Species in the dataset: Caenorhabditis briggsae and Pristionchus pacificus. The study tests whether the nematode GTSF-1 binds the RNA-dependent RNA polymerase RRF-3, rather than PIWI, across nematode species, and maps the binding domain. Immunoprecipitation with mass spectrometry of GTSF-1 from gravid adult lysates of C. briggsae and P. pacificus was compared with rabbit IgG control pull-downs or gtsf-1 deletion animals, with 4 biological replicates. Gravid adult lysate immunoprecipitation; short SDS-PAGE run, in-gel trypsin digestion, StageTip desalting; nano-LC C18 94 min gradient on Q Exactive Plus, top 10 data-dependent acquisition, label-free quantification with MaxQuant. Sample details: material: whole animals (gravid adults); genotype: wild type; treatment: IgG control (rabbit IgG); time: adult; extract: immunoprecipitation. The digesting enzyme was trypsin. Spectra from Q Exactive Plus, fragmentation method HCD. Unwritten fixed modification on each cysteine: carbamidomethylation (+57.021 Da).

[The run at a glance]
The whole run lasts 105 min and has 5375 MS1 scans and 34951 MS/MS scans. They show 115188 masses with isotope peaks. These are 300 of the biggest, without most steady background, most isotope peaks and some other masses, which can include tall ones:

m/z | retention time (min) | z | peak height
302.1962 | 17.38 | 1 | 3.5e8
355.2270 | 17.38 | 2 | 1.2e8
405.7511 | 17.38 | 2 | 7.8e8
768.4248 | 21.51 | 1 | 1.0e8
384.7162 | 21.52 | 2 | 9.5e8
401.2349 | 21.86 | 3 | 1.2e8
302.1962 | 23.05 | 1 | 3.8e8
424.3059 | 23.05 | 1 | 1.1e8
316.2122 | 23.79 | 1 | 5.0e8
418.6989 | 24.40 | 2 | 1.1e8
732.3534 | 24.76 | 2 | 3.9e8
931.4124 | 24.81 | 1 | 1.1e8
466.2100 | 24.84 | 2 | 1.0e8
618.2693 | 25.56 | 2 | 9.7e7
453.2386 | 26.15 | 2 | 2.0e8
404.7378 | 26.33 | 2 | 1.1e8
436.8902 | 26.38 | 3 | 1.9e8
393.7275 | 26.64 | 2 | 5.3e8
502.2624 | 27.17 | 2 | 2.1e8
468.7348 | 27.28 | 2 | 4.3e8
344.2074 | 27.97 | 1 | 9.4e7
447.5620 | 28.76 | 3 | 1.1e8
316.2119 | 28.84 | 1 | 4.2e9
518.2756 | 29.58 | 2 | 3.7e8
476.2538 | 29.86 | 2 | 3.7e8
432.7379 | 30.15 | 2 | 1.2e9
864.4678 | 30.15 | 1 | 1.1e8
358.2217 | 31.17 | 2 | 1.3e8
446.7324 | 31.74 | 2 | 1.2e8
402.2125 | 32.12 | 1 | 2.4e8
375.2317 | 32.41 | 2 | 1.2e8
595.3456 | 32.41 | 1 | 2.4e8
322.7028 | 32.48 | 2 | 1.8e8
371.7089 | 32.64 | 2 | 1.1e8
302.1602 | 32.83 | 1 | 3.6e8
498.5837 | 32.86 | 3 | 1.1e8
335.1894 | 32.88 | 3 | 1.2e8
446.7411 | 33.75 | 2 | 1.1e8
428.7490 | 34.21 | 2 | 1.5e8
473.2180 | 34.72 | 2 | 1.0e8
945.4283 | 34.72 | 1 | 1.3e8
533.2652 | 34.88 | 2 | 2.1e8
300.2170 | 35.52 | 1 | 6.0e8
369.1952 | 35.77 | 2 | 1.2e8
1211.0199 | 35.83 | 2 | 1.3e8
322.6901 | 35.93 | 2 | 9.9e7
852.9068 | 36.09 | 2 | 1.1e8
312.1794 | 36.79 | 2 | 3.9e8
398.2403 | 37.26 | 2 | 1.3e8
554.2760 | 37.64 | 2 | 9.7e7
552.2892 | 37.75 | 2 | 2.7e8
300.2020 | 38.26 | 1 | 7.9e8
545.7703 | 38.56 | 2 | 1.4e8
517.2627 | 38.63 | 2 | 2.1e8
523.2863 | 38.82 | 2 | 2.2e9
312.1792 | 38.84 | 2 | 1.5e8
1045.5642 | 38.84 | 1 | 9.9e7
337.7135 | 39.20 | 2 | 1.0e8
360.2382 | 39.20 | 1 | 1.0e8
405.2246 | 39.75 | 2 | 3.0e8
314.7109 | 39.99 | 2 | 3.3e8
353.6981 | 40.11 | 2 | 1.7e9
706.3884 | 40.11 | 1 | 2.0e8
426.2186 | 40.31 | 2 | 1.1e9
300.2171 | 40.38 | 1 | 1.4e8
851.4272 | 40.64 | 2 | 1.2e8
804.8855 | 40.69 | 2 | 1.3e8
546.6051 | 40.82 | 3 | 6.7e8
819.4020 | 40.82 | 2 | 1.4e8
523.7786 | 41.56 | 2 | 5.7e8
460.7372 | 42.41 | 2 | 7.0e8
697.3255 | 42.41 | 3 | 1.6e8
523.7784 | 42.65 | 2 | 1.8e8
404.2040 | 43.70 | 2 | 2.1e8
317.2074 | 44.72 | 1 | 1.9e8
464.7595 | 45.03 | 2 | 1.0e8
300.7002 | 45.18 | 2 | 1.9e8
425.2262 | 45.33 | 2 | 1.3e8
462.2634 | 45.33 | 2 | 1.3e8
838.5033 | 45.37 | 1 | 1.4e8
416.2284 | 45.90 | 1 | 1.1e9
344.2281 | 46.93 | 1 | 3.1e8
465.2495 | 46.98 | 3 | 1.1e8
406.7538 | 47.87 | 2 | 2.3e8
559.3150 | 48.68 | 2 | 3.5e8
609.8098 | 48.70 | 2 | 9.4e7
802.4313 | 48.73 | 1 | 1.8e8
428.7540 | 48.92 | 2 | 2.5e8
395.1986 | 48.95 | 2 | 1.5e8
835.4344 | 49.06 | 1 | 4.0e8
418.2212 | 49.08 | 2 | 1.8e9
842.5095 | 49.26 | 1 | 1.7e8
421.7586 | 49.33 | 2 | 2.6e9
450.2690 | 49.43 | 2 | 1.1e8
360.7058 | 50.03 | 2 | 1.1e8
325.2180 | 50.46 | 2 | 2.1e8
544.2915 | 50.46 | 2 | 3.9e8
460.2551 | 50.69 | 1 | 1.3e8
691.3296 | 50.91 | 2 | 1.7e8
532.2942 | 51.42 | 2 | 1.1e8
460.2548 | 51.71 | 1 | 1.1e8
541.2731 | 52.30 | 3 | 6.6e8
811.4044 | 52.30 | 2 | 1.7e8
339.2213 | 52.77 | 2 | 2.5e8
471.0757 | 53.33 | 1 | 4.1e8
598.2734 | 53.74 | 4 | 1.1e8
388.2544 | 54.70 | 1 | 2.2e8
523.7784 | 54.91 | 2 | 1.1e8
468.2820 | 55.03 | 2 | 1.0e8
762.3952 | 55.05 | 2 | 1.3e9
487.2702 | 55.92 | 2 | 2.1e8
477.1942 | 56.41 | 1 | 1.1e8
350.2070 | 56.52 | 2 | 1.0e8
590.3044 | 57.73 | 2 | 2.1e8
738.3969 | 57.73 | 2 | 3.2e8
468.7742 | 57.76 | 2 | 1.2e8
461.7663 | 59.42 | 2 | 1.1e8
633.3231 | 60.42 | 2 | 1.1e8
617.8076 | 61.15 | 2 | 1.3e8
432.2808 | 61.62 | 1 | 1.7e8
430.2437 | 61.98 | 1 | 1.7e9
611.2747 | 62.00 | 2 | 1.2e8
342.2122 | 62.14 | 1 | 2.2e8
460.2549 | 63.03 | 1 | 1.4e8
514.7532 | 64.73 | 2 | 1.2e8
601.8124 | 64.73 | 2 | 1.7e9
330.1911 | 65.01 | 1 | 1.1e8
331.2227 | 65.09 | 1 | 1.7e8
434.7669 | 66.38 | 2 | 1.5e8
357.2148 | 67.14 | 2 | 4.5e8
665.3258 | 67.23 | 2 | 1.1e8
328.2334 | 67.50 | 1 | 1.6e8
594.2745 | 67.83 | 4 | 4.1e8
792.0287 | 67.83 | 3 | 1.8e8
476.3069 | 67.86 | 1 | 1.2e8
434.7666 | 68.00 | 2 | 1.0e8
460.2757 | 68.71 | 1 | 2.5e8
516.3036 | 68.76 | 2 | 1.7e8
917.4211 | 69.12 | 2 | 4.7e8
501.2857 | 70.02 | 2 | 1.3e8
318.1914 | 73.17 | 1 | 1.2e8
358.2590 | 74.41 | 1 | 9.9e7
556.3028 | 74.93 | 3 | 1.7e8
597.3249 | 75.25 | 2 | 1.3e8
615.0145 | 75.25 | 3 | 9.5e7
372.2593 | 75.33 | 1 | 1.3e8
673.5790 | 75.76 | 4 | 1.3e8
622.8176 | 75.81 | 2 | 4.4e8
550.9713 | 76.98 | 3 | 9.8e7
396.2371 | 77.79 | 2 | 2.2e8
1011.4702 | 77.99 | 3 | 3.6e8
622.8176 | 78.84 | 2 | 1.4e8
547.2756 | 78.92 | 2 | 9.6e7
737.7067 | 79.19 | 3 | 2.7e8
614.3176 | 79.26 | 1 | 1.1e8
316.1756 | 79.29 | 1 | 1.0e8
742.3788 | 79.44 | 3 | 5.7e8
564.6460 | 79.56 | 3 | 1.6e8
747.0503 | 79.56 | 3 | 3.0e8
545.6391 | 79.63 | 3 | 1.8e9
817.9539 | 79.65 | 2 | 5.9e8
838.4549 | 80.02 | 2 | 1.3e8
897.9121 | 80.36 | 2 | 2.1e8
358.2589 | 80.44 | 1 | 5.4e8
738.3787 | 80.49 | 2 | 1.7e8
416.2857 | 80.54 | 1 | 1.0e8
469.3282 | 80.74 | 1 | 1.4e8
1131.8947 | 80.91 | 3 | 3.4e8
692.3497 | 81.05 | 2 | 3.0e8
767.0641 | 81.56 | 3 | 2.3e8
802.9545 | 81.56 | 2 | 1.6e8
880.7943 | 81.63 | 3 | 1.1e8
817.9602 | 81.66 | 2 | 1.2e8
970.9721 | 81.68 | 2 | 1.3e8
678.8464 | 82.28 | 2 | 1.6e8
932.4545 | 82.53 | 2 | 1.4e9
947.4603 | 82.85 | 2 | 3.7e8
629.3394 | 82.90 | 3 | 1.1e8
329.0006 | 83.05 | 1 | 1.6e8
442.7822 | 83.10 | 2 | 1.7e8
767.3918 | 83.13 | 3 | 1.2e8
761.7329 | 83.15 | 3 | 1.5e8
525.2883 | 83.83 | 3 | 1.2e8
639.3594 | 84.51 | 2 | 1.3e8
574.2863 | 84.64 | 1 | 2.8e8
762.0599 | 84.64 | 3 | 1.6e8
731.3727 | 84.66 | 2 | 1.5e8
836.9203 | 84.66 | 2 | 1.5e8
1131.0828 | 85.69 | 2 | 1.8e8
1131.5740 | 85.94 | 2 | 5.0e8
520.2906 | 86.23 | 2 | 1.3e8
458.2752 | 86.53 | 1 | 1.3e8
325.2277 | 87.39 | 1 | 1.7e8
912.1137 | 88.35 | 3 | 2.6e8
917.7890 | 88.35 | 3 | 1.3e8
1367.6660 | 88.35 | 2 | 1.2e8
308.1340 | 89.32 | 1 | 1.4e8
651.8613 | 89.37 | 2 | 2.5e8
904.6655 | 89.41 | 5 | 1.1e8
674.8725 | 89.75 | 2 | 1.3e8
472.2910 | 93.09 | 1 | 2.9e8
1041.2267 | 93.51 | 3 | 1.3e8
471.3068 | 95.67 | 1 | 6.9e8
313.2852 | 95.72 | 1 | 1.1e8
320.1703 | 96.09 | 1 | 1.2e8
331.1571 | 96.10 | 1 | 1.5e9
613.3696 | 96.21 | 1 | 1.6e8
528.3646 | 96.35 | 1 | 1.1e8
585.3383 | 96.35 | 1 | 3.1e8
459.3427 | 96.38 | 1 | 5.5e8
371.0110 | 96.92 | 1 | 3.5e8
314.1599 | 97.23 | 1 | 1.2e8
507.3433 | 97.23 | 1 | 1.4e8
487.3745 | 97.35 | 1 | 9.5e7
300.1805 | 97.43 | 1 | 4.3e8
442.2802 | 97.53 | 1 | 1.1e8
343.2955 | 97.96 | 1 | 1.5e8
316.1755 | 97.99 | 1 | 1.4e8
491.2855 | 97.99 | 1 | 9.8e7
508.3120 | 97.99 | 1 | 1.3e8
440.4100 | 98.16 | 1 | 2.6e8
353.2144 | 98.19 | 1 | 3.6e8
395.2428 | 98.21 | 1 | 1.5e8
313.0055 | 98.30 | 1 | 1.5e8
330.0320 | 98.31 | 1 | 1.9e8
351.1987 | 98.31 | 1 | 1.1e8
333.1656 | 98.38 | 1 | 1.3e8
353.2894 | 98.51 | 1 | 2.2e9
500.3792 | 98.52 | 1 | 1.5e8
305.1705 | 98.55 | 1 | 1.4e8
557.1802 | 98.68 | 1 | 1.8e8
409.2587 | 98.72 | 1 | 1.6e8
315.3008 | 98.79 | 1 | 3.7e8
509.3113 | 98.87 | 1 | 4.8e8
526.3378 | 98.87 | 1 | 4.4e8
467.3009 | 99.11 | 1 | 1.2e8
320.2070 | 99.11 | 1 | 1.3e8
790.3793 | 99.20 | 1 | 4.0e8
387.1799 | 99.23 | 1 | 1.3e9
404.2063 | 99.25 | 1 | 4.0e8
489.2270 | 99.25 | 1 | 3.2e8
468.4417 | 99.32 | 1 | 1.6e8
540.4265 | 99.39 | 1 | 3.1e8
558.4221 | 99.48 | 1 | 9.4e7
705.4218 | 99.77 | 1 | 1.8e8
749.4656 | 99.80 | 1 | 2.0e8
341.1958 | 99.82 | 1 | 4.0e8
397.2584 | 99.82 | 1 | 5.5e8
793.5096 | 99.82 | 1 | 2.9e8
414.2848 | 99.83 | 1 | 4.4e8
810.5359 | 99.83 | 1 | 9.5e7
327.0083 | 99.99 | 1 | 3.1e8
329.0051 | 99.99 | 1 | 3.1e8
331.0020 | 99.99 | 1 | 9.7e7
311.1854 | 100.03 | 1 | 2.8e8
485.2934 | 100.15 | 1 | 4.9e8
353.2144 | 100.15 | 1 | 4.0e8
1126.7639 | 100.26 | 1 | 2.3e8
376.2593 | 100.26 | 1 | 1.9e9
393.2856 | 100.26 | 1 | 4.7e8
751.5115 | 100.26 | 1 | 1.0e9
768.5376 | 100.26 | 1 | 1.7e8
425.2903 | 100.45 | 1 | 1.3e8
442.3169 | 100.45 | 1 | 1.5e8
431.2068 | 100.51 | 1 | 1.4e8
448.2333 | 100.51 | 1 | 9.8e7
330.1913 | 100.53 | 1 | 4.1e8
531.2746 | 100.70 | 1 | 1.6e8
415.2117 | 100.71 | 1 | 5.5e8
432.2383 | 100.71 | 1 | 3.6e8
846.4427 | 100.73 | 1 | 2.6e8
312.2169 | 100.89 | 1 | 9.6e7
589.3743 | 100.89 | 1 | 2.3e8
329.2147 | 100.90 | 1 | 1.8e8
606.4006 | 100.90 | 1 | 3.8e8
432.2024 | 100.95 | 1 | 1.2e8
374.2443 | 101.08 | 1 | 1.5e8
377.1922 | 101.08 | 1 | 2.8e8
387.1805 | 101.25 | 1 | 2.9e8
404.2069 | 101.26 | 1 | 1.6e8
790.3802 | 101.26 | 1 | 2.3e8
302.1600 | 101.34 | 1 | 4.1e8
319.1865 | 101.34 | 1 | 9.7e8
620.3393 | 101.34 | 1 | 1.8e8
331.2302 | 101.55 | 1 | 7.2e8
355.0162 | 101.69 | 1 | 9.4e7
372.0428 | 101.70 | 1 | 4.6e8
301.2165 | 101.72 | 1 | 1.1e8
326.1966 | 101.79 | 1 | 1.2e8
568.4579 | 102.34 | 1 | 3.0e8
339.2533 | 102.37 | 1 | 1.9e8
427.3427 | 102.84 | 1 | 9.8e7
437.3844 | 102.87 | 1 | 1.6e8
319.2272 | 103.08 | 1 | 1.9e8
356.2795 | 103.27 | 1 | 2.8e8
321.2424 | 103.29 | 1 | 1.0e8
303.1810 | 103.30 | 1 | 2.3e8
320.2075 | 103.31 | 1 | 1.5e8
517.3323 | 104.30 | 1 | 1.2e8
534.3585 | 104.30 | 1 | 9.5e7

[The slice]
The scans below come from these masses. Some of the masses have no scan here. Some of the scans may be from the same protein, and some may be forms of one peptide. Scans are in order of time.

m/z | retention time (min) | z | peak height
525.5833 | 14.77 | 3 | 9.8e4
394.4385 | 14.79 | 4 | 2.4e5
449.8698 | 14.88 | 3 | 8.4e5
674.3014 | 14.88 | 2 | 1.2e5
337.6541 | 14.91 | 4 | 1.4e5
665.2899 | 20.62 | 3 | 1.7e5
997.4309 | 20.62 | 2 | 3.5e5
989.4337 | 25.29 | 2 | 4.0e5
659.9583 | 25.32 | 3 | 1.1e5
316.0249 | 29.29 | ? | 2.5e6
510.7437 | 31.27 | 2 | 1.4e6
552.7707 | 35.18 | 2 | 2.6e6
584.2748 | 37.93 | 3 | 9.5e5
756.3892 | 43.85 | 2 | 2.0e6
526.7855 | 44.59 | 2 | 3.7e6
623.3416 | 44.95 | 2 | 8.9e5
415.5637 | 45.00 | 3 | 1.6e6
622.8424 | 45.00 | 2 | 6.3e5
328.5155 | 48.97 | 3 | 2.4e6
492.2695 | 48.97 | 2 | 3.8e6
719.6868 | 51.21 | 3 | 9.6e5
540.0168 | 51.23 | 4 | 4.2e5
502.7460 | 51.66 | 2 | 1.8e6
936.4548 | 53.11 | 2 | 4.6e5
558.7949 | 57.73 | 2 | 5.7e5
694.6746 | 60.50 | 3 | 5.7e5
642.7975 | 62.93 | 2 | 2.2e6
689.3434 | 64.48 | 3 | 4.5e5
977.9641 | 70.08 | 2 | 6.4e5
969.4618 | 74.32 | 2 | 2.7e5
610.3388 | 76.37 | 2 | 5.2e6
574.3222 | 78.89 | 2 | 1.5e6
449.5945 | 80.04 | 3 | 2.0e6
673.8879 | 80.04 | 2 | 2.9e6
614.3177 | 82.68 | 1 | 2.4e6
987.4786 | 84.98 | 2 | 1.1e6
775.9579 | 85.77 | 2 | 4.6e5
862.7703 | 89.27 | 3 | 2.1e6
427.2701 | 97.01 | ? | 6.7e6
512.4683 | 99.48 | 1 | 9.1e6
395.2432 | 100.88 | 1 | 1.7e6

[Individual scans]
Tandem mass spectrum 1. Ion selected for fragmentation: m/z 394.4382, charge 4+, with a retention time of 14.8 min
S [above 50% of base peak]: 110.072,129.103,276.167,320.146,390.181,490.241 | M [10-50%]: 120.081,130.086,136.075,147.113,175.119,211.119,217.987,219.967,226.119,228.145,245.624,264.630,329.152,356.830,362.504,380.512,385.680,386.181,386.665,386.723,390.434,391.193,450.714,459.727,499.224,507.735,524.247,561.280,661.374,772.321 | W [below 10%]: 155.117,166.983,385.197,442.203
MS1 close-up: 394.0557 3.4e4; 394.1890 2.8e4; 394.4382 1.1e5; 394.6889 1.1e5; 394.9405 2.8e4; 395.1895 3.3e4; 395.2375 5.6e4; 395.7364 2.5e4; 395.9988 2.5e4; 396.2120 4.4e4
Likeliest peptide: ARFDANKDEHDTR
Reliability: almost certain
Peak assignments: 175.119 = y1, 276.167 = y2, 391.193 = y3, 264.630 = y4++, 329.152 = y5++, 772.321 = y6, 386.665 = y6++, 450.714 = y7++, 507.735 = y8++, 362.504 = y9+++, 228.145 = b2, 490.241 = b4, 245.624 = b4++, 561.280 = b5, 459.727 = b8++, 524.247 = b9++, 320.146 = y5-H2O++, 442.203 = y7-NH3++, 499.224 = y8-NH3++, 211.119 = b2-NH3, 390.181 = prec-NH3++++, 110.072 = immonium H, 120.081 = immonium F, 390.434 = prec-NH3++++ 13C

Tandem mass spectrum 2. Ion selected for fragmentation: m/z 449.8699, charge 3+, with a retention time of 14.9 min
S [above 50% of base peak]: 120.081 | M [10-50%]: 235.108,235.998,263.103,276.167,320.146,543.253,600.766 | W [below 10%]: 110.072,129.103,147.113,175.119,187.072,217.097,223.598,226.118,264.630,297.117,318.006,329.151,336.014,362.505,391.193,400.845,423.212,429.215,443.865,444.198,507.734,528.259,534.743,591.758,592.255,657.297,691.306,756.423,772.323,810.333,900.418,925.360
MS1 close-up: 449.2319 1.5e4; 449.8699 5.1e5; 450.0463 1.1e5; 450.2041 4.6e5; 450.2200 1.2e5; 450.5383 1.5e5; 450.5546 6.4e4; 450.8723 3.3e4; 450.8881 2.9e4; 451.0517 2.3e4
Against scan 1, this peptide measures about 227.14 Da lighter. Shared peaks include that scan's y1, y2, y3, y4++, y5++, y6, y8++ and y9+++. Moved by the same mass: that scan's b4 to 263.103 (b2 here).
Likeliest peptide: FDANKDEHDTR
Reliability: almost certain
Peak assignments: 175.119 = y1, 276.167 = y2, 391.193 = y3, 264.630 = y4++, 657.297 = y5, 329.151 = y5++, 772.323 = y6, 900.418 = y7, 507.734 = y8++, 543.253 = y9++, 362.505 = y9+++, 600.766 = y10++, 400.845 = y10+++, 263.103 = b2, 691.306 = b6, 320.146 = y5-H2O++, 534.743 = y9-NH3++, 591.758 = y10-H2O++, 592.255 = y10-NH3++, 235.108 = a2, 443.865 = prec-H2O+++, 444.198 = prec-NH3+++, 187.072 = int. DA, 110.072 = immonium H, 120.081 = immonium F

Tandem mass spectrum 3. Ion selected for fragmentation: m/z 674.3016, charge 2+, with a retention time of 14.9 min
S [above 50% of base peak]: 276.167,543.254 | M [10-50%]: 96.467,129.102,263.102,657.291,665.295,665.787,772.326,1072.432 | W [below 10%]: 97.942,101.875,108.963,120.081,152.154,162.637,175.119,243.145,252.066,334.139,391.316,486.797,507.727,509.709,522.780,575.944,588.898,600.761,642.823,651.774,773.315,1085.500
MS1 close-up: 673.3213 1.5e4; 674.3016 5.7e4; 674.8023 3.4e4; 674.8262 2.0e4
Same neutral mass as scan 2, in a different charge state and at about the same time. Recurring here: that scan's b2, y1, y2, y5, y6, y8++, y9++ and y10++.
Likeliest peptide: FDANKDEHDTR
Reliability: almost certain
Peak assignments: 175.119 = y1, 276.167 = y2, 657.291 = y5, 772.326 = y6, 507.727 = y8++, 1085.500 = y9, 543.254 = y9++, 600.761 = y10++, 263.102 = b2, 334.139 = b3, 1072.432 = b9, 665.295 = prec-H2O++, 665.787 = prec-NH3++, 243.145 = int. NK, 120.081 = immonium F

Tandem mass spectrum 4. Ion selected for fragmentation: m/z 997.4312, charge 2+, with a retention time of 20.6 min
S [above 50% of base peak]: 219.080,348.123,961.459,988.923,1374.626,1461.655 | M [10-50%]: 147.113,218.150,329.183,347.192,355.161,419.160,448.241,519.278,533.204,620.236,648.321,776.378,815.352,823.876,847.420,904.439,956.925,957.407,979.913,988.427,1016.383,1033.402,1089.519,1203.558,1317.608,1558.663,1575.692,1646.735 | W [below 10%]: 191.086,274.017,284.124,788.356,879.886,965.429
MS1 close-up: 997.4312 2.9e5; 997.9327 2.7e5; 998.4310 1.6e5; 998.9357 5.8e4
Likeliest peptide: M(ox)AEANSGNNQGGAQEATEAK
Reliability: almost certain
Peak assignments: 147.113 = y1, 218.150 = y2, 347.192 = y3, 448.241 = y4, 519.278 = y5, 648.321 = y6, 776.378 = y7, 847.420 = y8, 904.439 = y9, 961.459 = y10, 1089.519 = y11, 1203.558 = y12, 1317.608 = y13, 1374.626 = y14, 1461.655 = y15, 1575.692 = y16, 788.356 = y16++, 1646.735 = y17, 823.876 = y17++, 219.080 = b2, 348.123 = b3, 419.160 = b4, 533.204 = b5, 620.236 = b6, 1033.402 = b10, 329.183 = y3-H2O, 1558.663 = y16-NH3, 815.352 = y17-NH3++, 879.886 = y18-NH3++, 284.124 = b3-CH4SO, 355.161 = b4-CH4SO, 1016.383 = b10-NH3, 191.086 = a2, 965.429 = prec-CH4SO++, 988.427 = prec-H2O++, 988.923 = prec-NH3++

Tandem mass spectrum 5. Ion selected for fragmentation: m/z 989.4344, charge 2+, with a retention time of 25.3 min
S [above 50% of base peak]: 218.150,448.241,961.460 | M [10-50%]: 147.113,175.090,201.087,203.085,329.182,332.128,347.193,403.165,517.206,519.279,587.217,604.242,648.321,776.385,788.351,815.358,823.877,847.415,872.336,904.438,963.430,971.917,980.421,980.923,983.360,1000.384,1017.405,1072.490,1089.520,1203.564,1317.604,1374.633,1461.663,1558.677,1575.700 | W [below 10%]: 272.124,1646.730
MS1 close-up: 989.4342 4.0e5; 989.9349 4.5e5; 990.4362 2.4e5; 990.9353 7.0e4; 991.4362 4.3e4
Relative to scan 4, the neutral mass is about 15.99 Da lighter. Shared peaks include scan 4's y12, y13, y14, y15, y16, y16++, y17 and y17++. Shifted by that mass: that scan's b2 to 203.085, b3 to 332.128, b4 to 403.165, b5 to 517.206, b6 to 604.242.
Likeliest peptide: MAEANSGNNQGGAQEATEAK
Reliability: almost certain
Peak assignments: 147.113 = y1, 218.150 = y2, 347.193 = y3, 448.241 = y4, 519.279 = y5, 648.321 = y6, 776.385 = y7, 847.415 = y8, 904.438 = y9, 961.460 = y10, 1089.520 = y11, 1203.564 = y12, 1317.604 = y13, 1374.633 = y14, 1461.663 = y15, 1575.700 = y16, 788.351 = y16++, 1646.730 = y17, 823.877 = y17++, 203.085 = b2, 332.128 = b3, 403.165 = b4, 517.206 = b5, 604.242 = b6, 1017.405 = b10, 329.182 = y3-H2O, 1072.490 = y11-NH3, 1558.677 = y16-NH3, 815.358 = y17-NH3++, 587.217 = b6-NH3, 1000.384 = b10-NH3, 175.090 = a2, 980.421 = prec-H2O++, 980.923 = prec-NH3++, 201.087 = int. AE, 272.124 = int. AEA

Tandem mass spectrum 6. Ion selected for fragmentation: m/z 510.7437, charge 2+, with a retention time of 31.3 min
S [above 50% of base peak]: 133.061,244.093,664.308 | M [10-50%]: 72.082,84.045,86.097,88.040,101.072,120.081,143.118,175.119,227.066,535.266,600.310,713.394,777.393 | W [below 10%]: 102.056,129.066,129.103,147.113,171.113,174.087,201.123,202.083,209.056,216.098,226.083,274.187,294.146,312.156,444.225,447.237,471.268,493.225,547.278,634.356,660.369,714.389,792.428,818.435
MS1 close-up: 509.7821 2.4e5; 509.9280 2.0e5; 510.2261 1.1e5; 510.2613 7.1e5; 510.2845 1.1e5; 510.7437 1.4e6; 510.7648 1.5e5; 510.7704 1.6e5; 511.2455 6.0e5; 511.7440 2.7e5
Likeliest peptide: DQIENM(ox)VR
Reliability: almost certain
Peak assignments: 175.119 = y1, 274.187 = y2, 535.266 = y4, 664.308 = y5, 777.393 = y6, 244.093 = b2, 471.268 = y4-CH4SO, 600.310 = y5-CH4SO, 713.394 = y6-CH4SO, 444.225 = y7-H2O++, 226.083 = b2-H2O, 227.066 = b2-NH3, 88.040 = a1, 216.098 = a2, 72.082 = immonium V, 84.045 = immonium E-H2O, 86.097 = immonium L/I, 101.072 = immonium Q, 102.056 = immonium E

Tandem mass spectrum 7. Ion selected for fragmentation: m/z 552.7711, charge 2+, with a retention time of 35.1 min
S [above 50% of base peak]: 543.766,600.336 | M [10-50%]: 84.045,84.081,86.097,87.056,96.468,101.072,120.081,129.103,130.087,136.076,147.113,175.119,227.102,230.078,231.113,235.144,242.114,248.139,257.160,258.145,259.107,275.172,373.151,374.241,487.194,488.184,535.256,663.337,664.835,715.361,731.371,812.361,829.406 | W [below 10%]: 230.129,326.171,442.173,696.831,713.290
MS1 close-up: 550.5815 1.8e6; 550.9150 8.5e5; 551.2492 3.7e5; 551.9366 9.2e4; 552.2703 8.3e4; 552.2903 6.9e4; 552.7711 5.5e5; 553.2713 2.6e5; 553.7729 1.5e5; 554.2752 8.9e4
Likeliest peptide: QFNDPEVQK
Reliability: almost certain
Peak assignments: 147.113 = y1, 275.172 = y2, 374.241 = y3, 600.336 = y5, 715.361 = y6, 829.406 = y7, 129.103 = y1-H2O, 130.087 = y1-NH3, 257.160 = y2-H2O, 258.145 = y2-NH3, 259.107 = b2-NH3, 373.151 = b3-NH3, 487.194 = b4-H2O, 713.290 = b6-H2O, 812.361 = b7-H2O, 101.072 = a1, 248.139 = a2, 543.766 = prec-H2O++, 227.102 = int. PE, 230.078 = int. ND, 326.171 = int. PEV, 84.045 = immonium E-H2O, 84.081 = immonium K-NH3, 87.056 = immonium N, 120.081 = immonium F

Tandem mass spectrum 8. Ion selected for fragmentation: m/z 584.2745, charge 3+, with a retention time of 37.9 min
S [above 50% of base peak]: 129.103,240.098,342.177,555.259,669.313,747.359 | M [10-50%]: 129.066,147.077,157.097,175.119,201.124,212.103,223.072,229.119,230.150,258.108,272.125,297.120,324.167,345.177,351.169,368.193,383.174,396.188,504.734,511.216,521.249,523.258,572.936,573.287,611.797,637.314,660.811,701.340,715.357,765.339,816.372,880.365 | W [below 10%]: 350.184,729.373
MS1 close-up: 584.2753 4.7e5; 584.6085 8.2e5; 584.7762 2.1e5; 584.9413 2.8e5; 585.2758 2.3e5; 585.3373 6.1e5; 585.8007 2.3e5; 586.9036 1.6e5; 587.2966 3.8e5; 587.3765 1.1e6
Likeliest peptide: EQGVDITKDPM(ox)AM(ox)QR
Reliability: almost certain
Peak assignments: 175.119 = y1, 521.249 = y4, 765.339 = y6, 383.174 = y6++, 880.365 = y7, 504.734 = y8++, 555.259 = y9++, 611.797 = y10++, 669.313 = y11++, 747.359 = y13++, 258.108 = b2, 701.340 = y6-CH4SO, 816.372 = y7-CH4SO, 523.258 = y9-CH4SO++, 637.314 = y11-CH4SO++, 715.357 = y13-CH4SO++, 240.098 = b2-H2O, 297.120 = b3-H2O, 396.188 = b4-H2O, 511.216 = b5-H2O, 129.103 = int. GV-CO, 157.097 = int. GV, 201.124 = int. DI-CO, 229.119 = int. DI, 230.150 = int. TK, 272.125 = int. GVD, 345.177 = int. TKD

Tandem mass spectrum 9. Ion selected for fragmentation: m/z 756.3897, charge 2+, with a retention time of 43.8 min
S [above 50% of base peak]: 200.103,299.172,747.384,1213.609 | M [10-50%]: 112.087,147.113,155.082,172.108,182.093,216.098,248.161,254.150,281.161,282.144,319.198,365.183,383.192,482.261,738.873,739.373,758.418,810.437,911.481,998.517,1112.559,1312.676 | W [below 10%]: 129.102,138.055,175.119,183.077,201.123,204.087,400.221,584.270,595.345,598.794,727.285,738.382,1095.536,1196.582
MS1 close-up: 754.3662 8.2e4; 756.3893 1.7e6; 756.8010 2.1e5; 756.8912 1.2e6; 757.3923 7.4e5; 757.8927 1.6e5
Likeliest peptide: QAVTNSTNTLYATK
Reliability: almost certain
Peak assignments: 147.113 = y1, 248.161 = y2, 319.198 = y3, 482.261 = y4, 595.345 = y5, 810.437 = y7, 911.481 = y8, 998.517 = y9, 1112.559 = y10, 1213.609 = y11, 1312.676 = y12, 200.103 = b2, 299.172 = b3, 400.221 = b4, 129.102 = y1-H2O, 1095.536 = y10-NH3, 1196.582 = y11-NH3, 598.794 = y11-NH3++, 182.093 = b2-H2O, 183.077 = b2-NH3, 281.161 = b3-H2O, 282.144 = b3-NH3, 383.192 = b4-NH3, 584.270 = b6-NH3, 172.108 = a2, 747.384 = prec-H2O++, 201.123 = int. VT, 216.098 = int. TN

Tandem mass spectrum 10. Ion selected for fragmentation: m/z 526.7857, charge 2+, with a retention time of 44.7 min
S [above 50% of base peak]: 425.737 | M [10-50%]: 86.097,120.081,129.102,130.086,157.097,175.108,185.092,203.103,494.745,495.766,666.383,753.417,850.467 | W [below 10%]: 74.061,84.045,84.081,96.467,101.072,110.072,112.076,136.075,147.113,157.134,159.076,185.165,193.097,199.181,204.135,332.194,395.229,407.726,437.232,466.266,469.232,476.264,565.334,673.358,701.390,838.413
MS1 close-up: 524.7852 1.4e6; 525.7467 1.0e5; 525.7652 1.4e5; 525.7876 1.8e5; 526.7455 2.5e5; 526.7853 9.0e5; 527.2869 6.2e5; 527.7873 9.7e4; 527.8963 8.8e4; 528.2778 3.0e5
Likeliest peptide: TTPSTVAFTK
Reliability: almost certain
Peak assignments: 147.113 = y1, 395.229 = y3, 466.266 = y4, 565.334 = y5, 666.383 = y6, 753.417 = y7, 850.467 = y8, 425.737 = y8++, 476.264 = y9++, 203.103 = b2, 129.102 = y1-H2O, 130.086 = y1-NH3, 185.092 = b2-H2O, 74.061 = a1, 175.108 = a2, 84.081 = immonium K-NH3, 120.081 = immonium F

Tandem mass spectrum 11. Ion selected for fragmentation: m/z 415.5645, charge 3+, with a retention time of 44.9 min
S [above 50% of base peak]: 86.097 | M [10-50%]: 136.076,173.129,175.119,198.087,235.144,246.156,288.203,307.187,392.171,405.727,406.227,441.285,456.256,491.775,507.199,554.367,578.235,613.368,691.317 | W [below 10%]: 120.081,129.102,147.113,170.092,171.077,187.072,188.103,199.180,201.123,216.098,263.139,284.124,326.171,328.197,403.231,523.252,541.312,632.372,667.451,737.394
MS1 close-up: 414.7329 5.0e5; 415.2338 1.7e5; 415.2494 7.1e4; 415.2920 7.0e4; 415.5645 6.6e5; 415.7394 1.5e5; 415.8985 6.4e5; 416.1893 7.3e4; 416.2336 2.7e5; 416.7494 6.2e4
Likeliest peptide: KAQLLLADGCR
Reliability: almost certain
Peak assignments: 175.119 = y1, 392.171 = y3, 507.199 = y4, 578.235 = y5, 691.317 = y6, 328.197 = b3, 441.285 = b4, 554.367 = b5, 667.451 = b6, 187.072 = int. AD, 86.097 = immonium L/I

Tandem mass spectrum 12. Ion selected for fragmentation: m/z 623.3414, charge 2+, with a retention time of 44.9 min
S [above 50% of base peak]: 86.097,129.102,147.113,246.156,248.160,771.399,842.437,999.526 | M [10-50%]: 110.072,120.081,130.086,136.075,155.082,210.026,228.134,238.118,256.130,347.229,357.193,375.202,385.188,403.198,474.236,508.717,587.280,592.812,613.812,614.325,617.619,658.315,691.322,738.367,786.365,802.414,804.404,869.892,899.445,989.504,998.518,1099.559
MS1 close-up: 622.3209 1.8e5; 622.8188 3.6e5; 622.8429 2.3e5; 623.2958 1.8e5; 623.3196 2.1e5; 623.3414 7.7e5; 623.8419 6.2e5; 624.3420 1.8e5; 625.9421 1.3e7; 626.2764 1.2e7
Likeliest peptide: no peptide assigned

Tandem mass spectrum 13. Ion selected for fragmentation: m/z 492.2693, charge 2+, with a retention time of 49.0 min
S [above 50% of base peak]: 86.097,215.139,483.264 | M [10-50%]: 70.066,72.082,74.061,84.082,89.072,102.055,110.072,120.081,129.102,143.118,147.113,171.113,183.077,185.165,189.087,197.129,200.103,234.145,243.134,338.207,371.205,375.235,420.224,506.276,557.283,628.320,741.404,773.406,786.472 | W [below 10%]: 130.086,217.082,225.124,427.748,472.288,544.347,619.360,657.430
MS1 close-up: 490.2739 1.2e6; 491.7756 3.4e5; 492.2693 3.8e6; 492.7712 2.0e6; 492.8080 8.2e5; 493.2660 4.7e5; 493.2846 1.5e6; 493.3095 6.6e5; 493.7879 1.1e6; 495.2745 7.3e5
Likeliest peptide: ELLAHWSK
Reliability: almost certain
Peak assignments: 147.113 = y1, 234.145 = y2, 420.224 = y3, 557.283 = y4, 628.320 = y5, 741.404 = y6, 371.205 = y6++, 427.748 = y7++, 243.134 = b2, 129.102 = y1-H2O, 130.086 = y1-NH3, 225.124 = b2-H2O, 338.207 = b3-H2O, 102.055 = a1, 215.139 = a2, 483.264 = prec-H2O++, 84.082 = immonium K-NH3, 86.097 = immonium L/I, 110.072 = immonium H

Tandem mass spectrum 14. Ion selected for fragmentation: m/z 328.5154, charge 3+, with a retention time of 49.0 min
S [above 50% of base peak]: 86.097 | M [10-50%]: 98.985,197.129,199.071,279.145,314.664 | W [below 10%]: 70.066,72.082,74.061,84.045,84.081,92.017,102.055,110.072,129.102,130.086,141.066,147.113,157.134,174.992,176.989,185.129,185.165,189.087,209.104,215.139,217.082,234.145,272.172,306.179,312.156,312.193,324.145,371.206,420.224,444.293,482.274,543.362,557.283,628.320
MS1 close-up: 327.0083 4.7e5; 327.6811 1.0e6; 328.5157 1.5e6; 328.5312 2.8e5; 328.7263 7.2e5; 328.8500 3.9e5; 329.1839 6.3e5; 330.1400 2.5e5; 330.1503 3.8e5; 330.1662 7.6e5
The same neutral mass as scan 13, in a different charge state and at about the same time. Recurring here: that scan's y1, y2, y3, y4, y5 and y6++.
Likeliest peptide: ELLAHWSK
Reliability: almost certain
Peak assignments: 147.113 = y1, 74.061 = y1++, 234.145 = y2, 420.224 = y3, 557.283 = y4, 279.145 = y4++, 628.320 = y5, 314.664 = y5++, 371.206 = y6++, 129.102 = y1-H2O, 130.086 = y1-NH3, 102.055 = a1, 215.139 = a2, 157.134 = int. LA-CO, 185.129 = int. LA, 209.104 = int. AH, 324.145 = int. HW, 84.045 = immonium E-H2O, 84.081 = immonium K-NH3, 86.097 = immonium L/I, 110.072 = immonium H

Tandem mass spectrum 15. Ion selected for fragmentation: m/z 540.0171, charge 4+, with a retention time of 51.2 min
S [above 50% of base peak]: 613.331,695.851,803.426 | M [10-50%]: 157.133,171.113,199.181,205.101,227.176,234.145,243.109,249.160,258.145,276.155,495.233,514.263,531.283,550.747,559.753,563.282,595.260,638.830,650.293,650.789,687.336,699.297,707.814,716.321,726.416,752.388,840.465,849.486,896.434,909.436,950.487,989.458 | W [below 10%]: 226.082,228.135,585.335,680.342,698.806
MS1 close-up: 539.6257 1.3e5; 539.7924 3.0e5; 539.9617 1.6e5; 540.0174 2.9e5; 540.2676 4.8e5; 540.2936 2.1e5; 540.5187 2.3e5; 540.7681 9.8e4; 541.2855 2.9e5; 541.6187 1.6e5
Likeliest peptide: ERVEVINQAESSVHDTESK
Reliability: almost certain
Peak assignments: 234.145 = y2, 716.321 = y6, 989.458 = y9, 495.233 = y9++, 559.753 = y10++, 514.263 = b4, 613.331 = b5, 726.416 = b6, 840.465 = b7, 699.297 = y6-NH3, 550.747 = y10-H2O++, 650.293 = y12-H2O++, 650.789 = y12-NH3++, 707.814 = y13-NH3++, 585.335 = a5, 228.135 = int. IN, 243.109 = int. NQ

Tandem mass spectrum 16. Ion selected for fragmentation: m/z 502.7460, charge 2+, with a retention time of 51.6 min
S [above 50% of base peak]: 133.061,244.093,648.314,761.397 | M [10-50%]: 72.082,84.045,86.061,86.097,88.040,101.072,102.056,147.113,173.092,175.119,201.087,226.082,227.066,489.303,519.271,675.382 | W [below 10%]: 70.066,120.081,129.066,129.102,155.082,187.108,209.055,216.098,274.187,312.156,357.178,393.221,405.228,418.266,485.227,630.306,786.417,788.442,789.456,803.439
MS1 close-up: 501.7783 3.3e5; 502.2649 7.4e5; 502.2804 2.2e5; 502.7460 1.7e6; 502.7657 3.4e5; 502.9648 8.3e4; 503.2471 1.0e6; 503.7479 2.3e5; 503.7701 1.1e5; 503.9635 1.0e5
Relative to scan 6, the neutral mass is about 16.00 Da lighter. Shared peaks include that scan's b2, y1 and y2. Moved by the same mass: that scan's y4 to 519.271, y5 to 648.314, y6 to 761.397.
Likeliest peptide: DQIENMVR
Reliability: almost certain
Peak assignments: 175.119 = y1, 274.187 = y2, 405.228 = y3, 519.271 = y4, 648.314 = y5, 761.397 = y6, 244.093 = b2, 357.178 = b3, 630.306 = y5-H2O, 226.082 = b2-H2O, 227.066 = b2-NH3, 88.040 = a1, 216.098 = a2, 72.082 = immonium V, 84.045 = immonium E-H2O, 86.097 = immonium L/I, 101.072 = immonium Q, 102.056 = immonium E

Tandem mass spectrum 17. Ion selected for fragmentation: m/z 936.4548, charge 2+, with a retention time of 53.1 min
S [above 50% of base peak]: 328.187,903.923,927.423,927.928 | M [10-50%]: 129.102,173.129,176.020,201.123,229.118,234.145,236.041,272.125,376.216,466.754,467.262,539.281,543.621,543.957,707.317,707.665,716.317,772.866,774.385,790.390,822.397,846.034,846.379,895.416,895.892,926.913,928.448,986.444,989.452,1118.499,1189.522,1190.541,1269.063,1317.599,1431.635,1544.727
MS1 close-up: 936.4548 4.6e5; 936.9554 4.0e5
Relative to scan 15, this peptide measures about 285.14 Da lighter. The peaks in common include that scan's y2, y6 and y9. Shifted by that mass: scan 15's b4 to 229.118 (b2 here), b5 to 328.187 (b3 here).
Likeliest peptide: VEVINQAESSVHDTESK
Reliability: almost certain
Peak assignments: 234.145 = y2, 716.317 = y6, 989.452 = y9, 1118.499 = y10, 1189.522 = y11, 1317.599 = y12, 1431.635 = y13, 1544.727 = y14, 772.866 = y14++, 822.397 = y15++, 229.118 = b2, 328.187 = b3, 129.102 = y1-H2O, 707.317 = y13-H2O++, 201.123 = a2

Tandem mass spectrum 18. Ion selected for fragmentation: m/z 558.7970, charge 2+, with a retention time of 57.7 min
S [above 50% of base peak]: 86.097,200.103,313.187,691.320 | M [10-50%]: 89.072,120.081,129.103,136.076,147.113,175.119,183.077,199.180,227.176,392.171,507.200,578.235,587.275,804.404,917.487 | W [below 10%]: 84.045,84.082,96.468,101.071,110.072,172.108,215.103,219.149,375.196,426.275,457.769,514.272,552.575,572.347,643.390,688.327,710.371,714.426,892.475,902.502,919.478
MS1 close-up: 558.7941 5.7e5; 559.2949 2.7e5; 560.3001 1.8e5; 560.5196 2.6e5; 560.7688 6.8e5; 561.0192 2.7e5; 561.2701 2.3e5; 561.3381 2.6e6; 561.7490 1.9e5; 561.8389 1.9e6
Against scan 11, the neutral mass is about 128.09 Da lighter. The peaks in common include scan 11's y1, y3, y4, y5 and y6. Moved by the same mass: scan 11's b3 to 200.103 (b2 here), b4 to 313.187 (b3 here), b5 to 426.275 (b4 here).
Likeliest peptide: AQLLLADGCR
Reliability: almost certain
Peak assignments: 175.119 = y1, 392.171 = y3, 507.200 = y4, 578.235 = y5, 691.320 = y6, 804.404 = y7, 917.487 = y8, 200.103 = b2, 313.187 = b3, 426.275 = b4, 514.272 = y9-H2O++, 183.077 = b2-NH3, 172.108 = a2, 199.180 = int. LL-CO, 227.176 = int. LL, 84.045 = immonium Q-NH3, 86.097 = immonium L/I, 101.071 = immonium Q

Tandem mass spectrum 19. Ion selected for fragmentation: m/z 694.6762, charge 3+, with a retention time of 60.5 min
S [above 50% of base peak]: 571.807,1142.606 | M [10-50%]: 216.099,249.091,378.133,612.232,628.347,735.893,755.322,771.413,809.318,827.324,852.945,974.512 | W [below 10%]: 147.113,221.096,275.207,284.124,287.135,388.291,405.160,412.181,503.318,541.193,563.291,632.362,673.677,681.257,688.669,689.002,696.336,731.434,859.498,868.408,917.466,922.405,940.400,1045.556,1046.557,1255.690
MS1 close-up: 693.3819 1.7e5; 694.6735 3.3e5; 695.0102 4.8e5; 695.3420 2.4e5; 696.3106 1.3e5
Likeliest peptide: M(ox)TEYASQLPADQVEDIKK
Reliability: almost certain
Peak assignments: 147.113 = y1, 275.207 = y2, 388.291 = y3, 503.318 = y4, 632.362 = y5, 731.434 = y6, 859.498 = y7, 974.512 = y8, 1045.556 = y9, 1142.606 = y10, 571.807 = y10++, 1255.690 = y11, 628.347 = y11++, 735.893 = y13++, 771.413 = y14++, 852.945 = y15++, 917.466 = y16++, 249.091 = b2, 378.133 = b3, 541.193 = b4, 612.232 = b5, 827.324 = b7, 940.400 = b8, 563.291 = y10-NH3++, 681.257 = b6-H2O, 809.318 = b7-H2O, 922.405 = b8-H2O, 221.096 = a2, 688.669 = prec-H2O+++, 689.002 = prec-NH3+++, 216.099 = int. SQ, 284.124 = int. PAD, 287.135 = int. ASQ, 412.181 = int. PADQ, 1046.557 = y9 13C

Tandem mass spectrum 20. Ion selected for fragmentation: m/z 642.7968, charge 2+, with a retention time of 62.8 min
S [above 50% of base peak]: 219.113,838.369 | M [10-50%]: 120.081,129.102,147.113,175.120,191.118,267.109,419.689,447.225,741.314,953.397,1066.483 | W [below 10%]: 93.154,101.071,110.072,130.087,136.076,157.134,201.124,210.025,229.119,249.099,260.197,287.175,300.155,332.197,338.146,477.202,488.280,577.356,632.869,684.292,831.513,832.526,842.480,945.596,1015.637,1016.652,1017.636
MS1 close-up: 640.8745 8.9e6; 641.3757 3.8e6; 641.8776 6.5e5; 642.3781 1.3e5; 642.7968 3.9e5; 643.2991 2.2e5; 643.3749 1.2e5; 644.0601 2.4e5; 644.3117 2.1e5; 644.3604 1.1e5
Likeliest peptide: FALDPGGSSYDR
Reliability: almost certain
Peak assignments: 175.120 = y1, 684.292 = y6, 741.314 = y7, 838.369 = y8, 419.689 = y8++, 953.397 = y9, 477.202 = y9++, 1066.483 = y10, 219.113 = b2, 332.197 = b3, 447.225 = b4, 191.118 = a2, 201.124 = int. LD-CO, 229.119 = int. LD, 300.155 = int. ALD, 120.081 = immonium F, 136.076 = immonium Y

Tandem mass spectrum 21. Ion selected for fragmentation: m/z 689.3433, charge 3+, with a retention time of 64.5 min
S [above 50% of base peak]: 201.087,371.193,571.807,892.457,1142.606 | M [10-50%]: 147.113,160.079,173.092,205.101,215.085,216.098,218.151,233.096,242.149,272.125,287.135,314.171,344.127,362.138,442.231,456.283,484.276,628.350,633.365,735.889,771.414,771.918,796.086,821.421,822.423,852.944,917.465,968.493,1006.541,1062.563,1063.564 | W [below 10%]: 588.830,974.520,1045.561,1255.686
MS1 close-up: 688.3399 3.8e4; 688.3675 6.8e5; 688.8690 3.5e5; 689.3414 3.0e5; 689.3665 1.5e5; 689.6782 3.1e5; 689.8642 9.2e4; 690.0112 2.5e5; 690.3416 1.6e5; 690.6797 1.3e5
Against scan 19, this peptide measures about 16.00 Da lighter. The peaks in common include that scan's y10, y10++, y11, y11++, y13++, y14++, y15++ and y16++. Shifted by that mass: that scan's b2 to 233.096, b3 to 362.138.
Likeliest peptide: MTEYASQLPADQVEDIKK
Reliability: almost certain
Peak assignments: 147.113 = y1, 974.520 = y8, 1045.561 = y9, 1142.606 = y10, 571.807 = y10++, 1255.686 = y11, 628.350 = y11++, 735.889 = y13++, 771.414 = y14++, 852.944 = y15++, 917.465 = y16++, 233.096 = b2, 362.138 = b3, 215.085 = b2-H2O, 344.127 = b3-H2O, 205.101 = a2, 287.135 = int. ASQ, 771.918 = y14++ 13C
Probably co-isolated: AEIGIAMGSGTAVAK [z=2] - 201.087 = b2, 218.151 = y2, 314.171 = b3, 371.193 = b4, 484.276 = b5, 821.421 = y9, 892.457 = y10, 1062.563 = y12

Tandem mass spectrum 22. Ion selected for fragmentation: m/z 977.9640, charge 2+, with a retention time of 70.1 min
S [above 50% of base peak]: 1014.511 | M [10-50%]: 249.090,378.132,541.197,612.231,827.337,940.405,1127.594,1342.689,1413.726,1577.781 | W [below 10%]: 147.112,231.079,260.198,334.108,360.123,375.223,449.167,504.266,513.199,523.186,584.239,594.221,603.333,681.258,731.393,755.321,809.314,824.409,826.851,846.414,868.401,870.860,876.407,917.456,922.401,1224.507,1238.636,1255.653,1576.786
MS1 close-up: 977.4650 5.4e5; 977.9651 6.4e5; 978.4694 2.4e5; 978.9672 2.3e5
Likeliest peptide: M(ox)TEYASQLPADQVEDIK with an M+1 precursor
Reliability: almost certain
Peak assignments: 147.112 = y1, 260.198 = y2, 375.223 = y3, 504.266 = y4, 603.333 = y5, 731.393 = y6, 846.414 = y7, 917.456 = y8, 1014.511 = y9, 1127.594 = y10, 1255.653 = y11, 1342.689 = y12, 1413.726 = y13, 1576.786 = y14, 249.090 = b2, 378.132 = b3, 541.197 = b4, 612.231 = b5, 940.405 = b8, 1238.636 = y11-NH3, 231.079 = b2-H2O, 360.123 = b3-H2O, 523.186 = b4-H2O, 594.221 = b5-H2O, 681.258 = b6-H2O, 809.314 = b7-H2O, 876.407 = b8-CH4SO, 922.401 = b8-H2O, 513.199 = a4, 584.239 = a5, 1577.781 = y14 13C

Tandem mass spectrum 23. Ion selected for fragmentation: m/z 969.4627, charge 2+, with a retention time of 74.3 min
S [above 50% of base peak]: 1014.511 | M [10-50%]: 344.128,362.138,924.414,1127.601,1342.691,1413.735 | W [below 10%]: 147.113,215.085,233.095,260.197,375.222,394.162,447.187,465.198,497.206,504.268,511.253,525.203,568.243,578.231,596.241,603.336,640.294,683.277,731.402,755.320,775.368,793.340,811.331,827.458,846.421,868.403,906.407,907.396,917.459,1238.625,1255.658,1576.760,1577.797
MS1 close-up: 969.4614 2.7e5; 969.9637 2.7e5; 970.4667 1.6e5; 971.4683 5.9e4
Relative to scan 21, this peptide measures about 128.10 Da lighter. The peaks in common include scan 21's b2, b3 and y1. Moved by the same mass: scan 21's y8 to 846.421 (y7 here), y9 to 917.459 (y8 here), y10 to 1014.511 (y9 here), y11 to 1127.601 (y10 here).
Likeliest peptide: MTEYASQLPADQVEDIK
Reliability: almost certain
Peak assignments: 147.113 = y1, 260.197 = y2, 375.222 = y3, 504.268 = y4, 603.336 = y5, 731.402 = y6, 846.421 = y7, 917.459 = y8, 1014.511 = y9, 1127.601 = y10, 1255.658 = y11, 1342.691 = y12, 1413.735 = y13, 233.095 = b2, 362.138 = b3, 525.203 = b4, 596.241 = b5, 683.277 = b6, 811.331 = b7, 924.414 = b8, 1238.625 = y11-NH3, 215.085 = b2-H2O, 344.128 = b3-H2O, 578.231 = b5-H2O, 906.407 = b8-H2O, 907.396 = b8-NH3, 497.206 = a4, 568.243 = a5, 394.162 = int. TEY, 465.198 = int. TEYA, 511.253 = int. PADQV, 640.294 = int. PADQVE

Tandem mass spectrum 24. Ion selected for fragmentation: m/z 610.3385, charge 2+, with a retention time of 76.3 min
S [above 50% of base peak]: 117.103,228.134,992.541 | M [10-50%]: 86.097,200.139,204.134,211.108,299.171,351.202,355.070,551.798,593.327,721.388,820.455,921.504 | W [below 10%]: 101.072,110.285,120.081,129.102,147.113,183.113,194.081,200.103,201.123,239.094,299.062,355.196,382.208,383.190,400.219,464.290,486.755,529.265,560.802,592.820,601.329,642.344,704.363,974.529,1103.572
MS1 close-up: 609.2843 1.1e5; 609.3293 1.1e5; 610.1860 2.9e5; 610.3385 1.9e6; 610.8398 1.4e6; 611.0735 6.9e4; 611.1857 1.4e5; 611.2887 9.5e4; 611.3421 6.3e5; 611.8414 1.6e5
Likeliest peptide: VQATVQELFGK
Reliability: almost certain
Peak assignments: 147.113 = y1, 204.134 = y2, 351.202 = y3, 464.290 = y4, 593.327 = y5, 721.388 = y6, 820.455 = y7, 921.504 = y8, 992.541 = y9, 560.802 = y10++, 228.134 = b2, 299.171 = b3, 400.219 = b4, 129.102 = y1-H2O, 704.363 = y6-NH3, 974.529 = y9-H2O, 1103.572 = y10-NH3, 551.798 = y10-H2O++, 211.108 = b2-NH3, 382.208 = b4-H2O, 383.190 = b4-NH3, 200.139 = a2, 601.329 = prec-H2O++, 183.113 = int. TV-H2O, 200.103 = int. QA, 201.123 = int. TV, 86.097 = immonium L/I, 101.072 = immonium Q, 120.081 = immonium F

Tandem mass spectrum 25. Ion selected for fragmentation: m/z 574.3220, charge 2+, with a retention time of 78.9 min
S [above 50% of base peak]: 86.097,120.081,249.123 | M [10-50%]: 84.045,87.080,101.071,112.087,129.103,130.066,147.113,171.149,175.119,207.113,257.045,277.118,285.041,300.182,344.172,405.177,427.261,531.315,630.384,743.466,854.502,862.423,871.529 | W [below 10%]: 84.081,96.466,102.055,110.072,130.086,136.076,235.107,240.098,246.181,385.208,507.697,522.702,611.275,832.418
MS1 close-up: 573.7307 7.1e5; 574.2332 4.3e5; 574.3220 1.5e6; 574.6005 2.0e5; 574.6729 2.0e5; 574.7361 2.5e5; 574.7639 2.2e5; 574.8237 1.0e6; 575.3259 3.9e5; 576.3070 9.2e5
Likeliest peptide: FEQLVGDLVK
Reliability: almost certain
Peak assignments: 147.113 = y1, 246.181 = y2, 531.315 = y5, 630.384 = y6, 743.466 = y7, 871.529 = y8, 277.118 = b2, 405.177 = b3, 129.103 = y1-H2O, 130.086 = y1-NH3, 854.502 = y8-NH3, 427.261 = y8-H2O++, 249.123 = a2, 385.208 = int. LVGD, 84.045 = immonium E-H2O, 84.081 = immonium K-NH3, 86.097 = immonium L/I, 101.071 = immonium Q, 102.055 = immonium E, 120.081 = immonium F

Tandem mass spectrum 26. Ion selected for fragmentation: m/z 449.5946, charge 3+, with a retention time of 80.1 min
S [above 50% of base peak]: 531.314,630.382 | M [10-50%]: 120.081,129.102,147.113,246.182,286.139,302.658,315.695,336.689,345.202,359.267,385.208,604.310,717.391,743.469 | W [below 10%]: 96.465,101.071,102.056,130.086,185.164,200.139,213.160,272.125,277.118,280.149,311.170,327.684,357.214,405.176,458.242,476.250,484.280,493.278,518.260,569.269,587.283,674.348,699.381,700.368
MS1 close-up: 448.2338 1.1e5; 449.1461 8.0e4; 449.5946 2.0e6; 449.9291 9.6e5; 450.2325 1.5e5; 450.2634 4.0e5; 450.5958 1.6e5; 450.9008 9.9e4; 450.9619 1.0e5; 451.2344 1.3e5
Against scan 25, this peptide measures about 199.13 Da heavier. Recurring here: scan 25's y1, y2, y5, y6 and y7. Moved by the same mass: scan 25's b2 to 476.250 (b4 here), b3 to 604.310 (b5 here).
Likeliest peptide: AKFEQLVGDLVK
Reliability: almost certain
Peak assignments: 147.113 = y1, 246.182 = y2, 359.267 = y3, 531.314 = y5, 630.382 = y6, 315.695 = y6++, 743.469 = y7, 200.139 = b2, 476.250 = b4, 604.310 = b5, 302.658 = b5++, 717.391 = b6, 129.102 = y1-H2O, 130.086 = y1-NH3, 458.242 = b4-H2O, 587.283 = b5-NH3, 699.381 = b6-H2O, 700.368 = b6-NH3, 185.164 = int. LV-CO, 213.160 = int. LV, 272.125 = int. VGD, 277.118 = int. FE, 286.139 = int. GDL, 385.208 = int. LVGD, 405.176 = int. FEQ, 518.260 = int. FEQL, 101.071 = immonium Q, 102.056 = immonium E, 120.081 = immonium F

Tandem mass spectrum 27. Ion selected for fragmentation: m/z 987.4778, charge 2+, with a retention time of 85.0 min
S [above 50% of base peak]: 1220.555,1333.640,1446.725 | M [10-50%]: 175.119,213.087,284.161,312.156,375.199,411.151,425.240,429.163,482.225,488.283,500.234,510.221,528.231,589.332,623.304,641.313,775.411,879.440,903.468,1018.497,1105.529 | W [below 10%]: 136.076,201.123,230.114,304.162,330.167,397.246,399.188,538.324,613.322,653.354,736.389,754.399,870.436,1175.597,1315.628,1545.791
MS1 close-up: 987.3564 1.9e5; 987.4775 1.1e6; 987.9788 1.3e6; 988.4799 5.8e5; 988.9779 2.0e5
Likeliest peptide: ESPDVILDSDQWTLAER
Reliability: almost certain
Peak assignments: 175.119 = y1, 304.162 = y2, 375.199 = y3, 488.283 = y4, 589.332 = y5, 775.411 = y6, 903.468 = y7, 1018.497 = y8, 1105.529 = y9, 1220.555 = y10, 1333.640 = y11, 1446.725 = y12, 1545.791 = y13, 879.440 = y15++, 429.163 = b4, 528.231 = b5, 641.313 = b6, 754.399 = b7, 1315.628 = y11-H2O, 870.436 = y15-H2O++, 411.151 = b4-H2O, 510.221 = b5-H2O, 623.304 = b6-H2O, 736.389 = b7-H2O, 500.234 = a5, 613.322 = a6, 213.087 = int. PD, 312.156 = int. PDV, 399.188 = int. SPDV, 425.240 = int. PDVI, 538.324 = int. PDVIL, 653.354 = int. PDVILD

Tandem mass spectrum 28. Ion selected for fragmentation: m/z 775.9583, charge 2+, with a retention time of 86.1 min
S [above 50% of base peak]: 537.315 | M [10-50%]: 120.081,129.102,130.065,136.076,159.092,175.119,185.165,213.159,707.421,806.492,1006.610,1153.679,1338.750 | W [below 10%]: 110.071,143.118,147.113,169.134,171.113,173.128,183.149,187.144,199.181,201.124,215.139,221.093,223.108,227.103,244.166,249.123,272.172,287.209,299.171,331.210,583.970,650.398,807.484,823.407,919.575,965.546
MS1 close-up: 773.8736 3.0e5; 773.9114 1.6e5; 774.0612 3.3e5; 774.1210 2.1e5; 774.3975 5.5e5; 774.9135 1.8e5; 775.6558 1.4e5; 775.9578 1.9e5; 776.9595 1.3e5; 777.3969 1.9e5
Likeliest peptide: VLGQFSLVGIPPAPR
Reliability: almost certain
Peak assignments: 175.119 = y1, 272.172 = y2, 537.315 = y5, 650.398 = y6, 707.421 = y7, 806.492 = y8, 919.575 = y9, 1006.610 = y10, 1153.679 = y11, 1338.750 = y13, 213.159 = b2, 185.165 = a2, 143.118 = int. LG-CO, 171.113 = int. LG, 173.128 = int. SL-CO, 201.124 = int. SL, 299.171 = int. LGQ, 120.081 = immonium F

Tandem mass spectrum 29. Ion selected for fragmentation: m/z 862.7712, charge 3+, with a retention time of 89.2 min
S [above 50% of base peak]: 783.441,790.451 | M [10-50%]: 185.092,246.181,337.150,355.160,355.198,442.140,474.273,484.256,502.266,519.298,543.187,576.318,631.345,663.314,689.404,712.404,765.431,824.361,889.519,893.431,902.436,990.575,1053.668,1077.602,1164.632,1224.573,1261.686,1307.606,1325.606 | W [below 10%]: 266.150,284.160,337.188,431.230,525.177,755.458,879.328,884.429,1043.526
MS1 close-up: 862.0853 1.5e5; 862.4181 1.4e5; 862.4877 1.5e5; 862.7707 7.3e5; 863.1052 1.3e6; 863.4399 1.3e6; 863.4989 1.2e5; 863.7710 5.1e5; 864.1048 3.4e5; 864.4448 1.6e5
Likeliest peptide: unassigned

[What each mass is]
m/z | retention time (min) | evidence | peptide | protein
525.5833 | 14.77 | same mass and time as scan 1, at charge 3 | ARFDANKDEHDTR | NADH dehydrogenase [ubiquinone] 1 beta subcomplex subunit 9 (A0A2A6BV58)
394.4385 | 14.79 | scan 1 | ARFDANKDEHDTR | NADH dehydrogenase [ubiquinone] 1 beta subcomplex subunit 9 (A0A2A6BV58)
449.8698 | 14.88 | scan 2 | FDANKDEHDTR | NADH dehydrogenase [ubiquinone] 1 beta subcomplex subunit 9 (A0A2A6BV58)
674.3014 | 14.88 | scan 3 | FDANKDEHDTR | NADH dehydrogenase [ubiquinone] 1 beta subcomplex subunit 9 (A0A2A6BV58)
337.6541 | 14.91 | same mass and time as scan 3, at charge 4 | FDANKDEHDTR | NADH dehydrogenase [ubiquinone] 1 beta subcomplex subunit 9 (A0A2A6BV58)
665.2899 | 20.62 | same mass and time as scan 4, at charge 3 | M(ox)AEANSGNNQGGAQEATEAK | Hsp-6 (A0A2A6BZN4)
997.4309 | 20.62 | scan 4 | M(ox)AEANSGNNQGGAQEATEAK | Hsp-6 (A0A2A6BZN4)
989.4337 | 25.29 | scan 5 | MAEANSGNNQGGAQEATEAK | Hsp-6 (A0A2A6BZN4)
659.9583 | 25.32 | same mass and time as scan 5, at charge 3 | MAEANSGNNQGGAQEATEAK | Hsp-6 (A0A2A6BZN4)
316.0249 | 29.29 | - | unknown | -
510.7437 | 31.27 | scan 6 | DQIENM(ox)VR | Hsp-6 (A0A2A6BZN4)
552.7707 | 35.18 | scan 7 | QFNDPEVQK | Hsp-6 (A0A2A6BZN4)
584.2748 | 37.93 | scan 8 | EQGVDITKDPM(ox)AM(ox)QR | Hsp-6 (A0A2A6BZN4)
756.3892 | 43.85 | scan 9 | QAVTNSTNTLYATK | Hsp-6 (A0A2A6BZN4)
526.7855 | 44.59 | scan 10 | TTPSTVAFTK | Hsp-6 (A0A2A6BZN4)
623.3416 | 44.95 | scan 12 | unknown | -
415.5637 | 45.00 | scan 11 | KAQLLLADGCR | NADH dehydrogenase [ubiquinone] 1 beta subcomplex subunit 9 (A0A2A6BV58)
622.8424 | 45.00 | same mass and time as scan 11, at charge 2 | KAQLLLADGCR | NADH dehydrogenase [ubiquinone] 1 beta subcomplex subunit 9 (A0A2A6BV58)
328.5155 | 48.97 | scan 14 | ELLAHWSK | NADH dehydrogenase [ubiquinone] 1 beta subcomplex subunit 9 (A0A2A6BV58)
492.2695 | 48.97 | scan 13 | ELLAHWSK | NADH dehydrogenase [ubiquinone] 1 beta subcomplex subunit 9 (A0A2A6BV58)
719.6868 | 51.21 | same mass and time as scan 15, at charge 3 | ERVEVINQAESSVHDTESK | Hsp-6 (A0A2A6BZN4)
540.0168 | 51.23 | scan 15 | ERVEVINQAESSVHDTESK | Hsp-6 (A0A2A6BZN4)
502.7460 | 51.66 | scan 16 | DQIENMVR | Hsp-6 (A0A2A6BZN4)
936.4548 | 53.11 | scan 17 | VEVINQAESSVHDTESK | Hsp-6 (A0A2A6BZN4)
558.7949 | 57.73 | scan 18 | AQLLLADGCR | NADH dehydrogenase [ubiquinone] 1 beta subcomplex subunit 9 (A0A2A6BV58)
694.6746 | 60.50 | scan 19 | M(ox)TEYASQLPADQVEDIKK | Hsp-6 (A0A2A6BZN4)
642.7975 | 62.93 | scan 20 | FALDPGGSSYDR | NADH dehydrogenase [ubiquinone] 1 beta subcomplex subunit 9 (A0A2A6BV58)
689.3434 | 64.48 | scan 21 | MTEYASQLPADQVEDIKK | Hsp-6 (A0A2A6BZN4)
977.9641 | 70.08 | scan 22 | M(ox)TEYASQLPADQVEDIK with an M+1 precursor | Hsp-6 (A0A2A6BZN4)
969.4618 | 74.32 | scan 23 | MTEYASQLPADQVEDIK | Hsp-6 (A0A2A6BZN4)
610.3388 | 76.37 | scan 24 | VQATVQELFGK | Hsp-6 (A0A2A6BZN4)
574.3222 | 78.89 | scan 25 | FEQLVGDLVK | Hsp-6 (A0A2A6BZN4)
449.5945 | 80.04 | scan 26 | AKFEQLVGDLVK | Hsp-6 (A0A2A6BZN4)
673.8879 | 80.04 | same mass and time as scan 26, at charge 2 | AKFEQLVGDLVK | Hsp-6 (A0A2A6BZN4)
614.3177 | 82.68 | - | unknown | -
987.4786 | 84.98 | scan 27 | ESPDVILDSDQWTLAER | NADH dehydrogenase [ubiquinone] 1 beta subcomplex subunit 9 (A0A2A6BV58)
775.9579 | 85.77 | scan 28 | VLGQFSLVGIPPAPR | Hsp-6 (A0A2A6BZN4)
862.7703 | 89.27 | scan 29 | unknown | -
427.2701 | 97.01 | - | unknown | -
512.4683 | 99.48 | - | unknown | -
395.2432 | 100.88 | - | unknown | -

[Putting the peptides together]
- Scans 1, 2, 3, 11, 13, 14, 18, 20 and 27: 7 peptides of NADH dehydrogenase [ubiquinone] 1 beta subcomplex subunit 9 (WBGene00115719, A0A2A6BV58, Pristionchus pacificus). These scans cover residues 50-73, 86-97, 100-116 and 132-139 of its 164 residues.
- Scans 4, 5, 6, 7, 8, 9, 10, 15, 16, 17, 19, 21, 22, 23, 24, 25, 26 and 28: 14 peptides of Hsp-6 (WBGene00094658, A0A2A6BZN4, Pristionchus pacificus). These scans cover residues 60-69, 82-95, 101-109, 267-281, 323-334, 369-379, 473-487, 530-537, 551-587 and 628-647 of its 654 residues.